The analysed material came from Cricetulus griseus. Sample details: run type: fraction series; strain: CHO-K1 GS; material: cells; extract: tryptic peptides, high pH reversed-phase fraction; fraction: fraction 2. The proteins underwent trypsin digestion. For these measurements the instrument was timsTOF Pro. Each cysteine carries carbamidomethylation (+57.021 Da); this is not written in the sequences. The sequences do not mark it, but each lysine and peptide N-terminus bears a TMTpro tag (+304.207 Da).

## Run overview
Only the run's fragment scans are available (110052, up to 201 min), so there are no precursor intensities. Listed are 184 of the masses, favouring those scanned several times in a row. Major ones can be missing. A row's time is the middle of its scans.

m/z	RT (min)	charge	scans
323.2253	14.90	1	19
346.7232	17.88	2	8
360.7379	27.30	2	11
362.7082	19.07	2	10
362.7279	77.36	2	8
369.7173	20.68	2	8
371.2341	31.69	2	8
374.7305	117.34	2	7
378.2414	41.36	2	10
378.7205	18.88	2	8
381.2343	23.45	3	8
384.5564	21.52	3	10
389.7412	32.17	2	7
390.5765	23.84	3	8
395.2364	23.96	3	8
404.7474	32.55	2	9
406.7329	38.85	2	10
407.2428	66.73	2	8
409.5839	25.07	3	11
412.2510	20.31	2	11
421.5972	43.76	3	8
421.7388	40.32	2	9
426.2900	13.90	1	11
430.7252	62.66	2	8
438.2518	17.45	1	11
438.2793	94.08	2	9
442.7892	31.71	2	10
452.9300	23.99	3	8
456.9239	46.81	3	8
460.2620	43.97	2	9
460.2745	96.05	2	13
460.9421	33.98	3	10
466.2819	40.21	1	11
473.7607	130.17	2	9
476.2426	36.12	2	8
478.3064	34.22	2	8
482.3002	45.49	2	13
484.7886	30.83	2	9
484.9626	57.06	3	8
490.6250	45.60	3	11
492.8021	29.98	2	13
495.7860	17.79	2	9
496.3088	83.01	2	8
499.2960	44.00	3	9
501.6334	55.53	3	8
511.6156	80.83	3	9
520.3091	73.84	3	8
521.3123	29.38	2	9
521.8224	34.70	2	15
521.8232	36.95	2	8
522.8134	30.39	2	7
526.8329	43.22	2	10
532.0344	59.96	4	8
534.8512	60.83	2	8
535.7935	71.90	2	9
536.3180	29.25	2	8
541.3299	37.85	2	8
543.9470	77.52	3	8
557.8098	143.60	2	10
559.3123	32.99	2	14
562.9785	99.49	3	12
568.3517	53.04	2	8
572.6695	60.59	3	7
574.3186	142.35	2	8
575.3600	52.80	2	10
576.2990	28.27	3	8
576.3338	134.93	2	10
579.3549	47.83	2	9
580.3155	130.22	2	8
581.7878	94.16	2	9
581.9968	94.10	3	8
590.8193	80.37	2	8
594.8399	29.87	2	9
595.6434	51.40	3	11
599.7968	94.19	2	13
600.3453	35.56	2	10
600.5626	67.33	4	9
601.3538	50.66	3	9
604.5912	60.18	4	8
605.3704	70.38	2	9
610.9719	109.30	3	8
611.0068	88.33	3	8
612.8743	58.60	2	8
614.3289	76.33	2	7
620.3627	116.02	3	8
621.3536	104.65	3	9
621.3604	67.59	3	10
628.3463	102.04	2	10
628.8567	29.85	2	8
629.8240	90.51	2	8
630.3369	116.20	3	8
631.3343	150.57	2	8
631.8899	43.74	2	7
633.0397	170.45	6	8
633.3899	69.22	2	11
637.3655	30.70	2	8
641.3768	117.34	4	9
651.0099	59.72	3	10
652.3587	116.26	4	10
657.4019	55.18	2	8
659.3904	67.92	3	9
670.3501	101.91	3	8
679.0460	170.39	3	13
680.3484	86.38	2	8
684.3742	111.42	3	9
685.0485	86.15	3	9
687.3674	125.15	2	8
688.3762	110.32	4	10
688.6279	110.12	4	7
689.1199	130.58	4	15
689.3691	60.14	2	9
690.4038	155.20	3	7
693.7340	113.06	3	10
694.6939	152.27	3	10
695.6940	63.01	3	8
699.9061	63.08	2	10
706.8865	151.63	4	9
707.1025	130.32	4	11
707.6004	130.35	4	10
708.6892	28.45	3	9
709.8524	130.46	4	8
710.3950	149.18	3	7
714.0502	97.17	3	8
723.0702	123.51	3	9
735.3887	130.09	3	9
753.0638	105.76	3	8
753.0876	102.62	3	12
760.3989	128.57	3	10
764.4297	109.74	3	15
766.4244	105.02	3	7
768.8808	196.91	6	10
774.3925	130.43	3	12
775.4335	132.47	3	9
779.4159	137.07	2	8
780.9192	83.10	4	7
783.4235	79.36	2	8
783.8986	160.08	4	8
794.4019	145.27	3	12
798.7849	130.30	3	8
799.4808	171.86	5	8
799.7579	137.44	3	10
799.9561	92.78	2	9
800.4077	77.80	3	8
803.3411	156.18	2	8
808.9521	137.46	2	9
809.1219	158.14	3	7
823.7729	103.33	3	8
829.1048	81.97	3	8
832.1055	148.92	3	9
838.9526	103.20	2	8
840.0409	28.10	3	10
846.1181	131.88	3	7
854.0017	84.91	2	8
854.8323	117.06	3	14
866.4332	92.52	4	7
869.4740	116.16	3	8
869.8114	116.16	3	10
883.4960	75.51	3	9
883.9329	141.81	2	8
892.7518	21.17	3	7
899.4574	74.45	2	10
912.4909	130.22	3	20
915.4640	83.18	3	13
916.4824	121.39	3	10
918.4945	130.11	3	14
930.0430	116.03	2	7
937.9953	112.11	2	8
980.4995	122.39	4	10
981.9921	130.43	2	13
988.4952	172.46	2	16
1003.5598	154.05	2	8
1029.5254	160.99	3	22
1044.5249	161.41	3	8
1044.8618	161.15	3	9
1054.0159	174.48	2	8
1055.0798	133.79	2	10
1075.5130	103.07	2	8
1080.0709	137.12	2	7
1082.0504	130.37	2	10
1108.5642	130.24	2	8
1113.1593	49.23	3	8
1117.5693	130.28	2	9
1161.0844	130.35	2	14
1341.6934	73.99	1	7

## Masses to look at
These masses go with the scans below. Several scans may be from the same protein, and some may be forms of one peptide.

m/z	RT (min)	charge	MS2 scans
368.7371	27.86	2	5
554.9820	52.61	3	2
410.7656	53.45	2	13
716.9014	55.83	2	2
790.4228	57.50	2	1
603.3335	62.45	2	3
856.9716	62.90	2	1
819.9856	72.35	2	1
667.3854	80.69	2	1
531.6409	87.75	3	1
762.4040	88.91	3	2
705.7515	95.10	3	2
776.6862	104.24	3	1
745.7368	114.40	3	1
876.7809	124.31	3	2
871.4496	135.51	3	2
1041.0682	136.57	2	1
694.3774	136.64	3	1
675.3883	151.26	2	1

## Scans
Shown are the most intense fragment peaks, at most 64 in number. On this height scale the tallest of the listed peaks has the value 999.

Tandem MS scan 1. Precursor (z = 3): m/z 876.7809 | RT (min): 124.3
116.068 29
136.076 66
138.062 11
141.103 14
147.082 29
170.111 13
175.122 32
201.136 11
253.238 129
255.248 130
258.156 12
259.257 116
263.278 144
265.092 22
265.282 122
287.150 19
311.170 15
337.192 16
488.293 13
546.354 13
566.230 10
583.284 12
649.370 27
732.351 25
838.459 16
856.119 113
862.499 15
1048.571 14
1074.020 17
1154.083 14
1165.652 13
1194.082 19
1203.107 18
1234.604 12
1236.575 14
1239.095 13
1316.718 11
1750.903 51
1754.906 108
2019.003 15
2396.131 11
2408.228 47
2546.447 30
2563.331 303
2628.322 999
Fragment annotation:
mz,ion
175.122,y1
566.230,y4
732.351,y12²⁺
546.354,b2
838.459,b4
1165.652,b7
1154.083,b17²⁺
258.156,y2-CH4SO
2628.322,precursor
136.076,imm Y
Hits:
#1 IQYELVDISQDNALRDEM(ox)R, 90%
Protein: SH3 domain-binding glutamic acid-rich-like protein (Sh3bgrl3, G3I3D5)

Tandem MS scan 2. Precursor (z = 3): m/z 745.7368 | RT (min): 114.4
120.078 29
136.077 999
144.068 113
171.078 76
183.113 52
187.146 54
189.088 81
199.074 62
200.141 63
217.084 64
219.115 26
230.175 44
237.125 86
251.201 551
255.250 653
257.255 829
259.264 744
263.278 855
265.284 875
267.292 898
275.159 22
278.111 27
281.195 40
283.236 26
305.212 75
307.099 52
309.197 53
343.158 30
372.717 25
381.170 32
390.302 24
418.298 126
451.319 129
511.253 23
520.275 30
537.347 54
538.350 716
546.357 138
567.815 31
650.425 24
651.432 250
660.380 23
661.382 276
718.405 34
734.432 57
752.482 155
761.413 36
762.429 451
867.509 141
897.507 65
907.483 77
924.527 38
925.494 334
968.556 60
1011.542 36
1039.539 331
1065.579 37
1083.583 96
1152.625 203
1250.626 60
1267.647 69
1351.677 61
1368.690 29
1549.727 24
Fragment annotation:
mz,ion
451.319,y1
538.350,y2
651.432,y3
752.482,y4
867.509,y5
968.556,y6
1083.583,y7
418.298,b1
546.357,b2
661.382,b3
762.429,b4
925.494,b5
1039.539,b6
1152.625,b7
1267.647,b8
1368.690,b9
1065.579,y7-H2O
907.483,b5-H2O
1250.626,b8-NH3
1351.677,b9-NH3
390.302,a1
734.432,a4
1011.542,a6
278.111,YN internal
343.158,NLD internal
136.077,imm Y
305.212,cleaved tag
Hits:
#1 LQDTYNLDTDTISK, 99%
Protein: Prolyl 4-hydroxylase subunit alpha-1 (P4ha1, A0A8C2LLS9)

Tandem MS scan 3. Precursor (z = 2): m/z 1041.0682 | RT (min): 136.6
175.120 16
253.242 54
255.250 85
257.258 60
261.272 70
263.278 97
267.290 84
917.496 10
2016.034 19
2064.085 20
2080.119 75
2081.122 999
Fragment annotation:
mz,ion
175.120,y1
2081.122,precursor
Hits:
#1 IQYELVDISQDNALR, 60%
Protein: SH3 domain-binding glutamic acid-rich-like protein (Sh3bgrl3, G3I3D5), if the peptide is right

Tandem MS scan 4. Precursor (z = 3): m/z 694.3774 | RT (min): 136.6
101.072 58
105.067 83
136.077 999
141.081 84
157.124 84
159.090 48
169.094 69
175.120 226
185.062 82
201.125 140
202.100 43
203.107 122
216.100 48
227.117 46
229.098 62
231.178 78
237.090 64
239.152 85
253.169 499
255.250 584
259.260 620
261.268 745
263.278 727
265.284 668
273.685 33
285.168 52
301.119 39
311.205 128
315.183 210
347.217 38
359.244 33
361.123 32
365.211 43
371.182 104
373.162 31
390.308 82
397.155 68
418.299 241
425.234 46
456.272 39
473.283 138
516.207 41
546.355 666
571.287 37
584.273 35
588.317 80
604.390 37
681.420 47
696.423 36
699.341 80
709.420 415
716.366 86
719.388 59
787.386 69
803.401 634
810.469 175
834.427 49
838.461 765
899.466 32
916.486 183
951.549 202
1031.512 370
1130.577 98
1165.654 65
Relative to scan 1, the neutral mass is about 547.21 Da lighter. Shared peaks include that scan's b2, b4, b7 and y1.
Fragment annotation:
mz,ion
175.120,y1
359.244,y3
473.283,y4
588.317,y5
716.366,y6
803.401,y7
916.486,y8
1031.512,y9
1130.577,y10
418.299,b1
546.355,b2
709.420,b3
838.461,b4
951.549,b5
1165.654,b7
571.287,y5-NH3
699.341,y6-NH3
899.466,y8-NH3
390.308,a1
681.420,a3
810.469,a4
201.125,IS internal
216.100,SQ internal
101.072,imm Q
136.077,imm Y
Hits:
#1 IQYELVDISQDNALR, 99%
Protein: SH3 domain-binding glutamic acid-rich-like protein (Sh3bgrl3, G3I3D5)

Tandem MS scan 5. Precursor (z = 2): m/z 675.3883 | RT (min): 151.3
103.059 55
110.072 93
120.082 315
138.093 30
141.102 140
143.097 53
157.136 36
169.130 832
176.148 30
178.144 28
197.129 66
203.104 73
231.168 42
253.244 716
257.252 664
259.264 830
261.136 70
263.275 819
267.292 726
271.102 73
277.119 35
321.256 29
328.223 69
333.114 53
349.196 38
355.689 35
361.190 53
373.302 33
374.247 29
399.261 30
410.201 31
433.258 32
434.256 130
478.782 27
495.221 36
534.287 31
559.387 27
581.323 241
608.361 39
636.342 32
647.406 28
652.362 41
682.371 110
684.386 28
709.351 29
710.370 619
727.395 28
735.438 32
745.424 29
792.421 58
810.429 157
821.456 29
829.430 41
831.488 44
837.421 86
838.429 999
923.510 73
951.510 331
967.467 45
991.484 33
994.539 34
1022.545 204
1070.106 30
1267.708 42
Fragment annotation:
mz,ion
231.168,y2
328.223,y3
399.261,y4
434.256,b1
581.323,b2
710.370,b3
838.429,b4
951.510,b5
1022.545,b6
682.371,a3
810.429,a4
923.510,a5
120.082,imm F
Hits:
#1 EFEQLAPVL, 99%
Protein: Chitinase domain-containing protein 1 (H671_3g9873, A0A061IEN5)

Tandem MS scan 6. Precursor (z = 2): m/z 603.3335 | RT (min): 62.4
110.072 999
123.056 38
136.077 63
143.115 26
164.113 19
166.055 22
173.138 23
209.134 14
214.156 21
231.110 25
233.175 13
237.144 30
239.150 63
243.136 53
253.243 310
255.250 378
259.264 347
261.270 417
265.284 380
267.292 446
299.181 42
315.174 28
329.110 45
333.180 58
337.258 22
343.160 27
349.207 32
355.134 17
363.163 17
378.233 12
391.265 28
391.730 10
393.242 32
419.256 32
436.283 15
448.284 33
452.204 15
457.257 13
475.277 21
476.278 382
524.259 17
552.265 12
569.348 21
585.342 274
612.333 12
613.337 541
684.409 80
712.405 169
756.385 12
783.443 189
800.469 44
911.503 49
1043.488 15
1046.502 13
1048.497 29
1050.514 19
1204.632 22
Fragment annotation: none
Hits: no peptide assigned

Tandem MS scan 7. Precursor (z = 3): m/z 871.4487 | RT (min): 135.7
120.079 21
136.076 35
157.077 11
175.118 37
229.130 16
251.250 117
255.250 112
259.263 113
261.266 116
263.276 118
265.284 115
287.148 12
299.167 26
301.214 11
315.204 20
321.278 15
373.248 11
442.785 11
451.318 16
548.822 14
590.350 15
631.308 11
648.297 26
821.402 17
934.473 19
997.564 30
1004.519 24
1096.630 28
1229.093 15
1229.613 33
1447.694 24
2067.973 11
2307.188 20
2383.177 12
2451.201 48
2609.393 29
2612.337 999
Fragment annotation:
mz,ion
175.118,y1
1447.694,y12
2307.188,b17
2612.337,precursor
136.076,imm Y
Hits:
#1 IQYELVDISQDNALRDEMR, 60%
Protein: SH3 domain-binding glutamic acid-rich-like protein (Sh3bgrl3, G3I3D5), if the peptide is right

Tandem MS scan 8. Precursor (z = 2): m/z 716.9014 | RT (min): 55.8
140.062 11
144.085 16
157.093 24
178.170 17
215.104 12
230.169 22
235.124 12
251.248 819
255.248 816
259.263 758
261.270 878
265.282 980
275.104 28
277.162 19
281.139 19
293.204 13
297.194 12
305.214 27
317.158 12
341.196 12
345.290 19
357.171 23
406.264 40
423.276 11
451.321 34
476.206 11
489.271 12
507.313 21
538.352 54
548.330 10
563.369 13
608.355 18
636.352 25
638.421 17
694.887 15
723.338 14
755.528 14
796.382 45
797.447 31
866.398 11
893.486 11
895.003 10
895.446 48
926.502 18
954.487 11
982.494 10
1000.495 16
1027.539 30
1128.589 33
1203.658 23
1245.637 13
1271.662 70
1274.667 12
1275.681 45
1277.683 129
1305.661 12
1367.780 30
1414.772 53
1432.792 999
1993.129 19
Fragment annotation:
mz,ion
451.321,y1
538.352,y2
797.447,y4
926.502,y5
1027.539,y6
406.264,b1
507.313,b2
636.352,b3
796.382,b4
895.446,b5
982.494,b6
608.355,a3
954.487,a6
1432.792,precursor
305.214,cleaved tag
Hits:
#1 TTECVSK, 90%
Protein: Replication termination factor 2 (Rtf2, G3HBL4)

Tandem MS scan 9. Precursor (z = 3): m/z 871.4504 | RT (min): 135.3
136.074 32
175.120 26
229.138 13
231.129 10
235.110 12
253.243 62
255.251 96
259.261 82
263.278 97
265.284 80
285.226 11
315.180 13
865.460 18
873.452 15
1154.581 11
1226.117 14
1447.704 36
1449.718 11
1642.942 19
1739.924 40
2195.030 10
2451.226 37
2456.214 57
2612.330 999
Fragment annotation:
mz,ion
175.120,y1
1447.704,y12
2195.030,y18
865.460,precursor-H2O³⁺
2612.330,precursor
136.074,imm Y
Hits:
#1 IQYELVDISQDNALRDEMR, 60%
Protein: SH3 domain-binding glutamic acid-rich-like protein (Sh3bgrl3, G3I3D5), if the peptide is right

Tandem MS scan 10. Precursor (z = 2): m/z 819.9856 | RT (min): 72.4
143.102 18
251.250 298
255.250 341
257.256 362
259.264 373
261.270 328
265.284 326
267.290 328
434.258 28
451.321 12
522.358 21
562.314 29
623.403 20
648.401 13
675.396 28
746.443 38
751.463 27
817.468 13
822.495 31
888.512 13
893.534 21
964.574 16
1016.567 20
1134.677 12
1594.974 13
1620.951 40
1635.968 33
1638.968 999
Fragment annotation:
mz,ion
451.321,y1
522.358,y2
623.403,y3
751.463,y4
822.495,y5
893.534,y6
964.574,y7
1134.677,y9
434.258,b1
562.314,b3
675.396,b4
746.443,b5
817.468,b6
888.512,b7
1016.567,b8
1638.968,precursor
Hits:
#1 EAGIAAAQTAK, 90%
Protein: Uncharacterized protein C7orf50 homolog isoform X2 (CUNH7orf50, A0A9J7GX90)

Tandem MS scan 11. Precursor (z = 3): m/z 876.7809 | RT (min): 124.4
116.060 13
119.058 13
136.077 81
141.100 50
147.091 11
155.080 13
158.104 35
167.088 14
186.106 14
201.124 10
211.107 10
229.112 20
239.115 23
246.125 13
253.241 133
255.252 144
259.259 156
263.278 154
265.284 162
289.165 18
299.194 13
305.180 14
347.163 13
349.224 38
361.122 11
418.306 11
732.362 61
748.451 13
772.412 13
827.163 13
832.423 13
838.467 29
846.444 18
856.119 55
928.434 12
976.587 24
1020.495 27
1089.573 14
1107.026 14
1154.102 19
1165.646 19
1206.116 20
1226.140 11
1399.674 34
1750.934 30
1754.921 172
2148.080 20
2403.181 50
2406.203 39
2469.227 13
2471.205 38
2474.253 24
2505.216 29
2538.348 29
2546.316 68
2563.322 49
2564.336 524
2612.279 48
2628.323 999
Same precursor as scan 1 and at about the same time. Recurring here: that scan's b4, b7, b17²⁺ and y12²⁺.
Fragment annotation:
mz,ion
1020.495,y8
732.362,y12²⁺
418.306,b1
838.467,b4
1165.646,b7
1089.573,b16²⁺
1154.102,b17²⁺
136.077,imm Y
Hits:
#1 IQYELVDISQDNALRDEM(ox)R, 90%
Protein: SH3 domain-binding glutamic acid-rich-like protein (Sh3bgrl3, G3I3D5)

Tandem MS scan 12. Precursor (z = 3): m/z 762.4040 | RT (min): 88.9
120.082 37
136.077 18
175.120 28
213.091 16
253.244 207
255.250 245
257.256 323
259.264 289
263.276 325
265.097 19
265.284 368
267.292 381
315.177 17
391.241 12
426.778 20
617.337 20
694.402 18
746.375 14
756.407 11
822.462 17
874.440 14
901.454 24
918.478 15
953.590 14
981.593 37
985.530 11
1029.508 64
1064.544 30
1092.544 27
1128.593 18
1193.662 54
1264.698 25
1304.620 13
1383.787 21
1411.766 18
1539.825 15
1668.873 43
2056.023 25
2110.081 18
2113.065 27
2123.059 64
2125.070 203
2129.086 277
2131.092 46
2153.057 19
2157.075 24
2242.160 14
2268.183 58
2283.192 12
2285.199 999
Fragment annotation:
mz,ion
175.120,y1
617.337,y6
746.375,y7
874.440,y8
1092.544,y10
1304.620,y12
426.778,b2²⁺
981.593,b3
1193.662,b5
1264.698,b6
1411.766,b7
1539.825,b8
1668.873,b9
953.590,a3
756.407,precursor-H2O³⁺
2285.199,precursor
120.082,imm F
Hits:
#1 KDEPDAFQELGTGNR, 90%
Protein: Prolyl 4-hydroxylase subunit alpha-1 (P4ha1, A0A8C2LLS9)

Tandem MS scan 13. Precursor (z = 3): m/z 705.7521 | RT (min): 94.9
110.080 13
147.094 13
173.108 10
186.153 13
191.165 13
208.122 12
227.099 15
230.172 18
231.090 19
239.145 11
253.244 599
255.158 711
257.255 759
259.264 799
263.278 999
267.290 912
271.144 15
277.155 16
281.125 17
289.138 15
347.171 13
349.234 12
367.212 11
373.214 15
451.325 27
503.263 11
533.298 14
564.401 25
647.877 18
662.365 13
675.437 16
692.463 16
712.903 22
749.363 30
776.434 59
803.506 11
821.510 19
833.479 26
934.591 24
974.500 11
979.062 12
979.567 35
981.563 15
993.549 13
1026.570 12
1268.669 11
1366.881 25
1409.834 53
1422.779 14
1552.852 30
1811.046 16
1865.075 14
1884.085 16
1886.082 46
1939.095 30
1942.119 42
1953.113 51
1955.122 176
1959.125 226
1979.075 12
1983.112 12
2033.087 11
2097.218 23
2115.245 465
Fragment annotation:
mz,ion
451.325,y1
564.401,y2
692.463,y3
821.510,y4
934.591,y5
1366.881,y6
749.363,b4
647.877,b6²⁺
776.434,b8²⁺
675.437,y3-NH3
803.506,y4-H2O
2115.245,precursor
Hits:
#1 AEEDKLEQIK, 90%
Protein: Prolyl 4-hydroxylase subunit alpha-1 (P4ha1, A0A8C2LLS9)

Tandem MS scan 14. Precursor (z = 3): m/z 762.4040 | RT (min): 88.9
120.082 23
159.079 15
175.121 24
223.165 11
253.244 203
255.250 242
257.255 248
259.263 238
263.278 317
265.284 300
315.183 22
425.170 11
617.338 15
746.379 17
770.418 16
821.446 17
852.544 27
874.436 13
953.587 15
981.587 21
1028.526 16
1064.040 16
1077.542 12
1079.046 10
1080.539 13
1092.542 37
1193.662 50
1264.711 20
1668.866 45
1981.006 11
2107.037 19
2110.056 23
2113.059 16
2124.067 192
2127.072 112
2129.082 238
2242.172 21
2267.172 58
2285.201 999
The same precursor as scan 12 and at about the same time. The peaks in common include that scan's b5, b6, b9, y1, y6, y7, y8 and y10.
Fragment annotation:
mz,ion
175.121,y1
617.338,y6
746.379,y7
874.436,y8
1092.542,y10
852.544,b2
981.587,b3
1193.662,b5
1264.711,b6
770.418,b8²⁺
1668.866,b9
953.587,a3
2285.201,precursor
120.082,imm F
Hits:
#1 KDEPDAFQELGTGNR, 90%
Protein: Prolyl 4-hydroxylase subunit alpha-1 (P4ha1, A0A8C2LLS9)

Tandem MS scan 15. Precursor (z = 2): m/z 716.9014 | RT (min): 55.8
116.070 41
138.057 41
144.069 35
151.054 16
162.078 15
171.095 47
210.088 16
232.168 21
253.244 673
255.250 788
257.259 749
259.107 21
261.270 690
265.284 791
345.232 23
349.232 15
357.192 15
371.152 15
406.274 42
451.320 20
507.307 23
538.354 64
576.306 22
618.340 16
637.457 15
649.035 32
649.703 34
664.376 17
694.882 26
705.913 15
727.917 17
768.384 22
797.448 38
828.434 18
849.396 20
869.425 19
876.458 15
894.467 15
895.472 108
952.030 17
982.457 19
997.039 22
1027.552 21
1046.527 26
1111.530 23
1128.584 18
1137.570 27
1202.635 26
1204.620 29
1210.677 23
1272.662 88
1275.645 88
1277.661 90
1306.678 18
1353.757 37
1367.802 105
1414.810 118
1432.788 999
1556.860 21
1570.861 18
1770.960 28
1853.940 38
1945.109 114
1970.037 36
The same precursor as scan 8 and at about the same time. The peaks in common include that scan's b2, y1, y2, y4 and y6.
Fragment annotation:
mz,ion
451.320,y1
538.354,y2
797.448,y4
1027.552,y6
507.307,b2
618.340,b3-H2O
1432.788,precursor
Hits:
#1 TTECVSK, 90%
Protein: Replication termination factor 2 (Rtf2, G3HBL4)

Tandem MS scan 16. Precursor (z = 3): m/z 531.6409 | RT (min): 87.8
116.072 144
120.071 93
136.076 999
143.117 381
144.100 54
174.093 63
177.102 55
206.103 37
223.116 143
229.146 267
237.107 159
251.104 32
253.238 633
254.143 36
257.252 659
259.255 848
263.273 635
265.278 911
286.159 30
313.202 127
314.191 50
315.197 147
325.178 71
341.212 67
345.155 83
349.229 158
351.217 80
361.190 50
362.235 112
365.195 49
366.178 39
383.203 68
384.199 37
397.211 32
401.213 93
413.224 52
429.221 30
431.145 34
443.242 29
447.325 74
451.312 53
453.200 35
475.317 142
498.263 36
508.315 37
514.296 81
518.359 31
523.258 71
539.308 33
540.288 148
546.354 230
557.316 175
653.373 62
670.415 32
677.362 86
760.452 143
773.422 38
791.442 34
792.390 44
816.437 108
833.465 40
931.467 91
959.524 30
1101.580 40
Fragment annotation:
mz,ion
557.316,y4
833.465,y6
362.235,b1
475.317,b2
546.354,b3
760.452,b5
314.191,y2-NH3
443.242,y3-NH3
539.308,y4-H2O
540.288,y4-NH3
653.373,y5-NH3
816.437,y6-NH3
931.467,y7-NH3
1101.580,y9-NH3
447.325,a2
518.359,a3
365.195,PER-H2O internal
383.203,PER internal
136.076,imm Y
Hits:
#1 GIAVDYLPERR, 99%
Protein: Prolyl 4-hydroxylase subunit alpha-1 (P4ha1, A0A8C2LLS9)

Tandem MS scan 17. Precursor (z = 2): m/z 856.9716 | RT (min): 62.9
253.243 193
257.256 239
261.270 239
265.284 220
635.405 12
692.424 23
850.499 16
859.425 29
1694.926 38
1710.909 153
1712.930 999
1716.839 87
Fragment annotation:
mz,ion
635.405,y3
692.424,y4
850.499,y6
1712.930,precursor
Hits:
#1 AGVTDDSAGPSK, 90%
Protein: Replication termination factor 2 (Rtf2, G3HBL4)

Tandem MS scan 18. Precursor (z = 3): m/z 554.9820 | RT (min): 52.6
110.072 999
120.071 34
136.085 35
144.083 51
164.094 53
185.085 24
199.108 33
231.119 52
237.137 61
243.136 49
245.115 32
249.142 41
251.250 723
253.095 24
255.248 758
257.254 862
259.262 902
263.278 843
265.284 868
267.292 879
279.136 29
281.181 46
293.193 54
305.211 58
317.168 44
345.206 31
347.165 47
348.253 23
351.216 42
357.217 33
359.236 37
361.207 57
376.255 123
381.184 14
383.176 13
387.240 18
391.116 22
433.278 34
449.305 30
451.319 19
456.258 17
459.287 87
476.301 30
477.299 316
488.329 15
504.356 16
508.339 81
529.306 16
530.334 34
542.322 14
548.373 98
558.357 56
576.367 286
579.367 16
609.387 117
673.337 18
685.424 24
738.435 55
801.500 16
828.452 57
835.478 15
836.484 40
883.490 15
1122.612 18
Fragment annotation:
mz,ion
451.319,y1
508.339,y2
609.387,y3
738.435,y4
835.478,y5
376.255,b1
477.299,b2
576.367,b3
357.217,b4²⁺
828.452,b5
361.207,y4-NH3²⁺
459.287,b2-H2O
558.357,b3-H2O
348.253,a1
449.305,a2
548.373,a3
110.072,imm H
Hits:
#1 ATVHDPETGK, 99%
Protein: Prolyl 4-hydroxylase subunit alpha-1 (P4ha1, A0A8C2LLS9)

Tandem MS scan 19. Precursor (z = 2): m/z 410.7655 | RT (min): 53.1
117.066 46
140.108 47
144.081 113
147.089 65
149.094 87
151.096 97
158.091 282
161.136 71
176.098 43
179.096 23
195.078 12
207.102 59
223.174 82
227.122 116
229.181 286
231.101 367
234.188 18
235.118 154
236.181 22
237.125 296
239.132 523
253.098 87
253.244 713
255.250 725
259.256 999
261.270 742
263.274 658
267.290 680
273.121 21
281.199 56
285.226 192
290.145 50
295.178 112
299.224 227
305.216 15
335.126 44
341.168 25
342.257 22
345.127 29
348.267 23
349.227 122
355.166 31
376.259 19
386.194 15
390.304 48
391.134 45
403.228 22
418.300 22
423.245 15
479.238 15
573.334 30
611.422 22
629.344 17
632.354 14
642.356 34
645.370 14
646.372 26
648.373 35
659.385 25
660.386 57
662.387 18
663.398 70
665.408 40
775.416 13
Fragment annotation: none
Hits: none found

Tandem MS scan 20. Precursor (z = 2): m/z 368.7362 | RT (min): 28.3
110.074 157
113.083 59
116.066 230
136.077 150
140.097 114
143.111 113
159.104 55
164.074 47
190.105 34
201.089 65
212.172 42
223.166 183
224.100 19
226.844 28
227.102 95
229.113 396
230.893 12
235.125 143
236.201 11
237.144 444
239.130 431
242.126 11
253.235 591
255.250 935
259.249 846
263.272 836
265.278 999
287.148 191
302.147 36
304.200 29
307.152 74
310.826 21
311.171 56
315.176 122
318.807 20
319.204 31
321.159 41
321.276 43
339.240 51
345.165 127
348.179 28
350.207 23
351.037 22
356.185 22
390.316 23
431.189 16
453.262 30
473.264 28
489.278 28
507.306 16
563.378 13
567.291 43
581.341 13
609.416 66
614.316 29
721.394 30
Fragment annotation: none
Hits: no peptide assigned

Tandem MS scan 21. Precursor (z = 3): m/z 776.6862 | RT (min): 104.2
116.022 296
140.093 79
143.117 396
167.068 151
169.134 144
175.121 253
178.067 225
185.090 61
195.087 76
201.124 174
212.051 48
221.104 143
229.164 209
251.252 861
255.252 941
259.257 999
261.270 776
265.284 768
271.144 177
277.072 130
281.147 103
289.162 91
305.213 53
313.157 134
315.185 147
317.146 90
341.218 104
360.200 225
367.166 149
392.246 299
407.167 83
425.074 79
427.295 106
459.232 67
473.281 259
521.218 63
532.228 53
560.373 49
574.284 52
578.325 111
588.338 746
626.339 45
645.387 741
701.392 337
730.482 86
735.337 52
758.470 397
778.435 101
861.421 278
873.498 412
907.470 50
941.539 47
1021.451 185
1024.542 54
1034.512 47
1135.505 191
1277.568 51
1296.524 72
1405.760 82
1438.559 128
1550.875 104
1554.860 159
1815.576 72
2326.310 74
Fragment annotation:
mz,ion
175.121,y1
289.162,y2
360.200,y3
473.281,y4
701.392,y6
861.421,y7
1021.451,y8
1135.505,y9
392.246,b1
645.387,b4
758.470,b5
873.498,b6
560.373,a3
305.213,cleaved tag
Hits:
#1 SPVGLDCCNCCLDLANR, 99%
Protein: TSC22 domain family protein 3 (Tsc22d3, A0A9J7GKN8)

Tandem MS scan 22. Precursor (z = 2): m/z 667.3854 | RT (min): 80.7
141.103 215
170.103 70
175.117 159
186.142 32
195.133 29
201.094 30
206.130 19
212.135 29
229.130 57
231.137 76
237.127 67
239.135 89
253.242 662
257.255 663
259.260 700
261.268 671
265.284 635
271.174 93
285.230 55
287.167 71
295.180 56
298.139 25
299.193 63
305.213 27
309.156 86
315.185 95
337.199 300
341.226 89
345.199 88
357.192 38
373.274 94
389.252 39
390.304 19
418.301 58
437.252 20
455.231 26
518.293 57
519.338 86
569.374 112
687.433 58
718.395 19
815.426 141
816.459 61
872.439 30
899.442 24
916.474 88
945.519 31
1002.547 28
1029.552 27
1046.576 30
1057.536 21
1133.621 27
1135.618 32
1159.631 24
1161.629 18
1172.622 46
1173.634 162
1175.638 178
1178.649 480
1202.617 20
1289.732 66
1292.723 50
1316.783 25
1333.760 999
Fragment annotation:
mz,ion
175.117,y1
389.252,y3
518.293,y4
815.426,y7
916.474,y8
418.301,b1
519.338,b2
687.433,b4
945.519,b6
1046.576,b7
1159.631,b8
271.174,y2-NH3
899.442,y8-NH3
390.304,a1
1333.760,precursor
305.213,cleaved tag
Hits:
#1 LTPAEETLR, 90%
Protein: Uncharacterized protein C7orf50 homolog isoform X2 (CUNH7orf50, A0A9J7GX90)

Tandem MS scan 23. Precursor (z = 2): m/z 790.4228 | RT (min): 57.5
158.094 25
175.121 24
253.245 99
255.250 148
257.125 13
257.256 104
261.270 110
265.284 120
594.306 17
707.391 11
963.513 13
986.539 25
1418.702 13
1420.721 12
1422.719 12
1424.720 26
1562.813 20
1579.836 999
Fragment annotation:
mz,ion
175.121,y1
986.539,y10
594.306,b3
707.391,b4
963.513,b6
158.094,y1-NH3
1579.836,precursor
Hits:
#1 SSDLQQVGGASAR, 90%
Protein: Eukaryotic translation initiation factor 3 subunit F (Eif3f, A0A8C2LP68)

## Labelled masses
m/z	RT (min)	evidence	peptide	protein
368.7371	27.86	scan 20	unknown	-
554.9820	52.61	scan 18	ATVHDPETGK	P4ha1
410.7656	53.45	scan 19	unknown	-
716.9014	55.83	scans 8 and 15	TTECVSK	Rtf2
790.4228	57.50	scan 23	SSDLQQVGGASAR	Eif3f
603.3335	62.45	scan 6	unknown	-
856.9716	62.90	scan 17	AGVTDDSAGPSK	Rtf2
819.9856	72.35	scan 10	EAGIAAAQTAK	CUNH7orf50
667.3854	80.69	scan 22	LTPAEETLR	CUNH7orf50
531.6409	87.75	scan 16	GIAVDYLPERR	P4ha1
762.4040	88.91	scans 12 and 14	KDEPDAFQELGTGNR	P4ha1
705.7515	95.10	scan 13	AEEDKLEQIK	P4ha1
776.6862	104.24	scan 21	SPVGLDCCNCCLDLANR	Tsc22d3
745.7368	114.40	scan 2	LQDTYNLDTDTISK	P4ha1
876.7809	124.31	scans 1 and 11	IQYELVDISQDNALRDEM(ox)R	Sh3bgrl3
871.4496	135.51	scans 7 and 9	IQYELVDISQDNALRDEMR (uncertain)	Sh3bgrl3, if the peptide is right
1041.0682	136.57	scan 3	IQYELVDISQDNALR (uncertain)	Sh3bgrl3, if the peptide is right
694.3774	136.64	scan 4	IQYELVDISQDNALR	Sh3bgrl3
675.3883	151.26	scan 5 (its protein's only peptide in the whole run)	EFEQLAPVL	Chitinase domain-containing protein 1 (A0A061IEN5) (rests on one peptide)

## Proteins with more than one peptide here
- Scans 1, 4 and 11: 2 peptides of SH3 domain-binding glutamic acid-rich-like protein (Sh3bgrl3, G3I3D5). These scans cover residues 33-51 of its 93 residues. Scans 3, 7 and 9 may belong here too.
- Scans 2, 12, 13, 14, 16 and 18: 5 peptides of Prolyl 4-hydroxylase subunit alpha-1 (P4ha1, A0A8C2LLS9). These scans cover residues 48-57, 137-150, 277-287, 363-372 and 435-449 of its 534 residues.
- Scans 8, 15 and 17: 2 peptides of Replication termination factor 2 (Rtf2, G3HBL4). These scans cover residues 204-222 of its 304 residues.
- Scans 10 and 22: 2 peptides of Uncharacterized protein C7orf50 homolog isoform X2 (CUNH7orf50, A0A9J7GX90). These scans cover residues 20-28 and 76-86 of its 272 residues.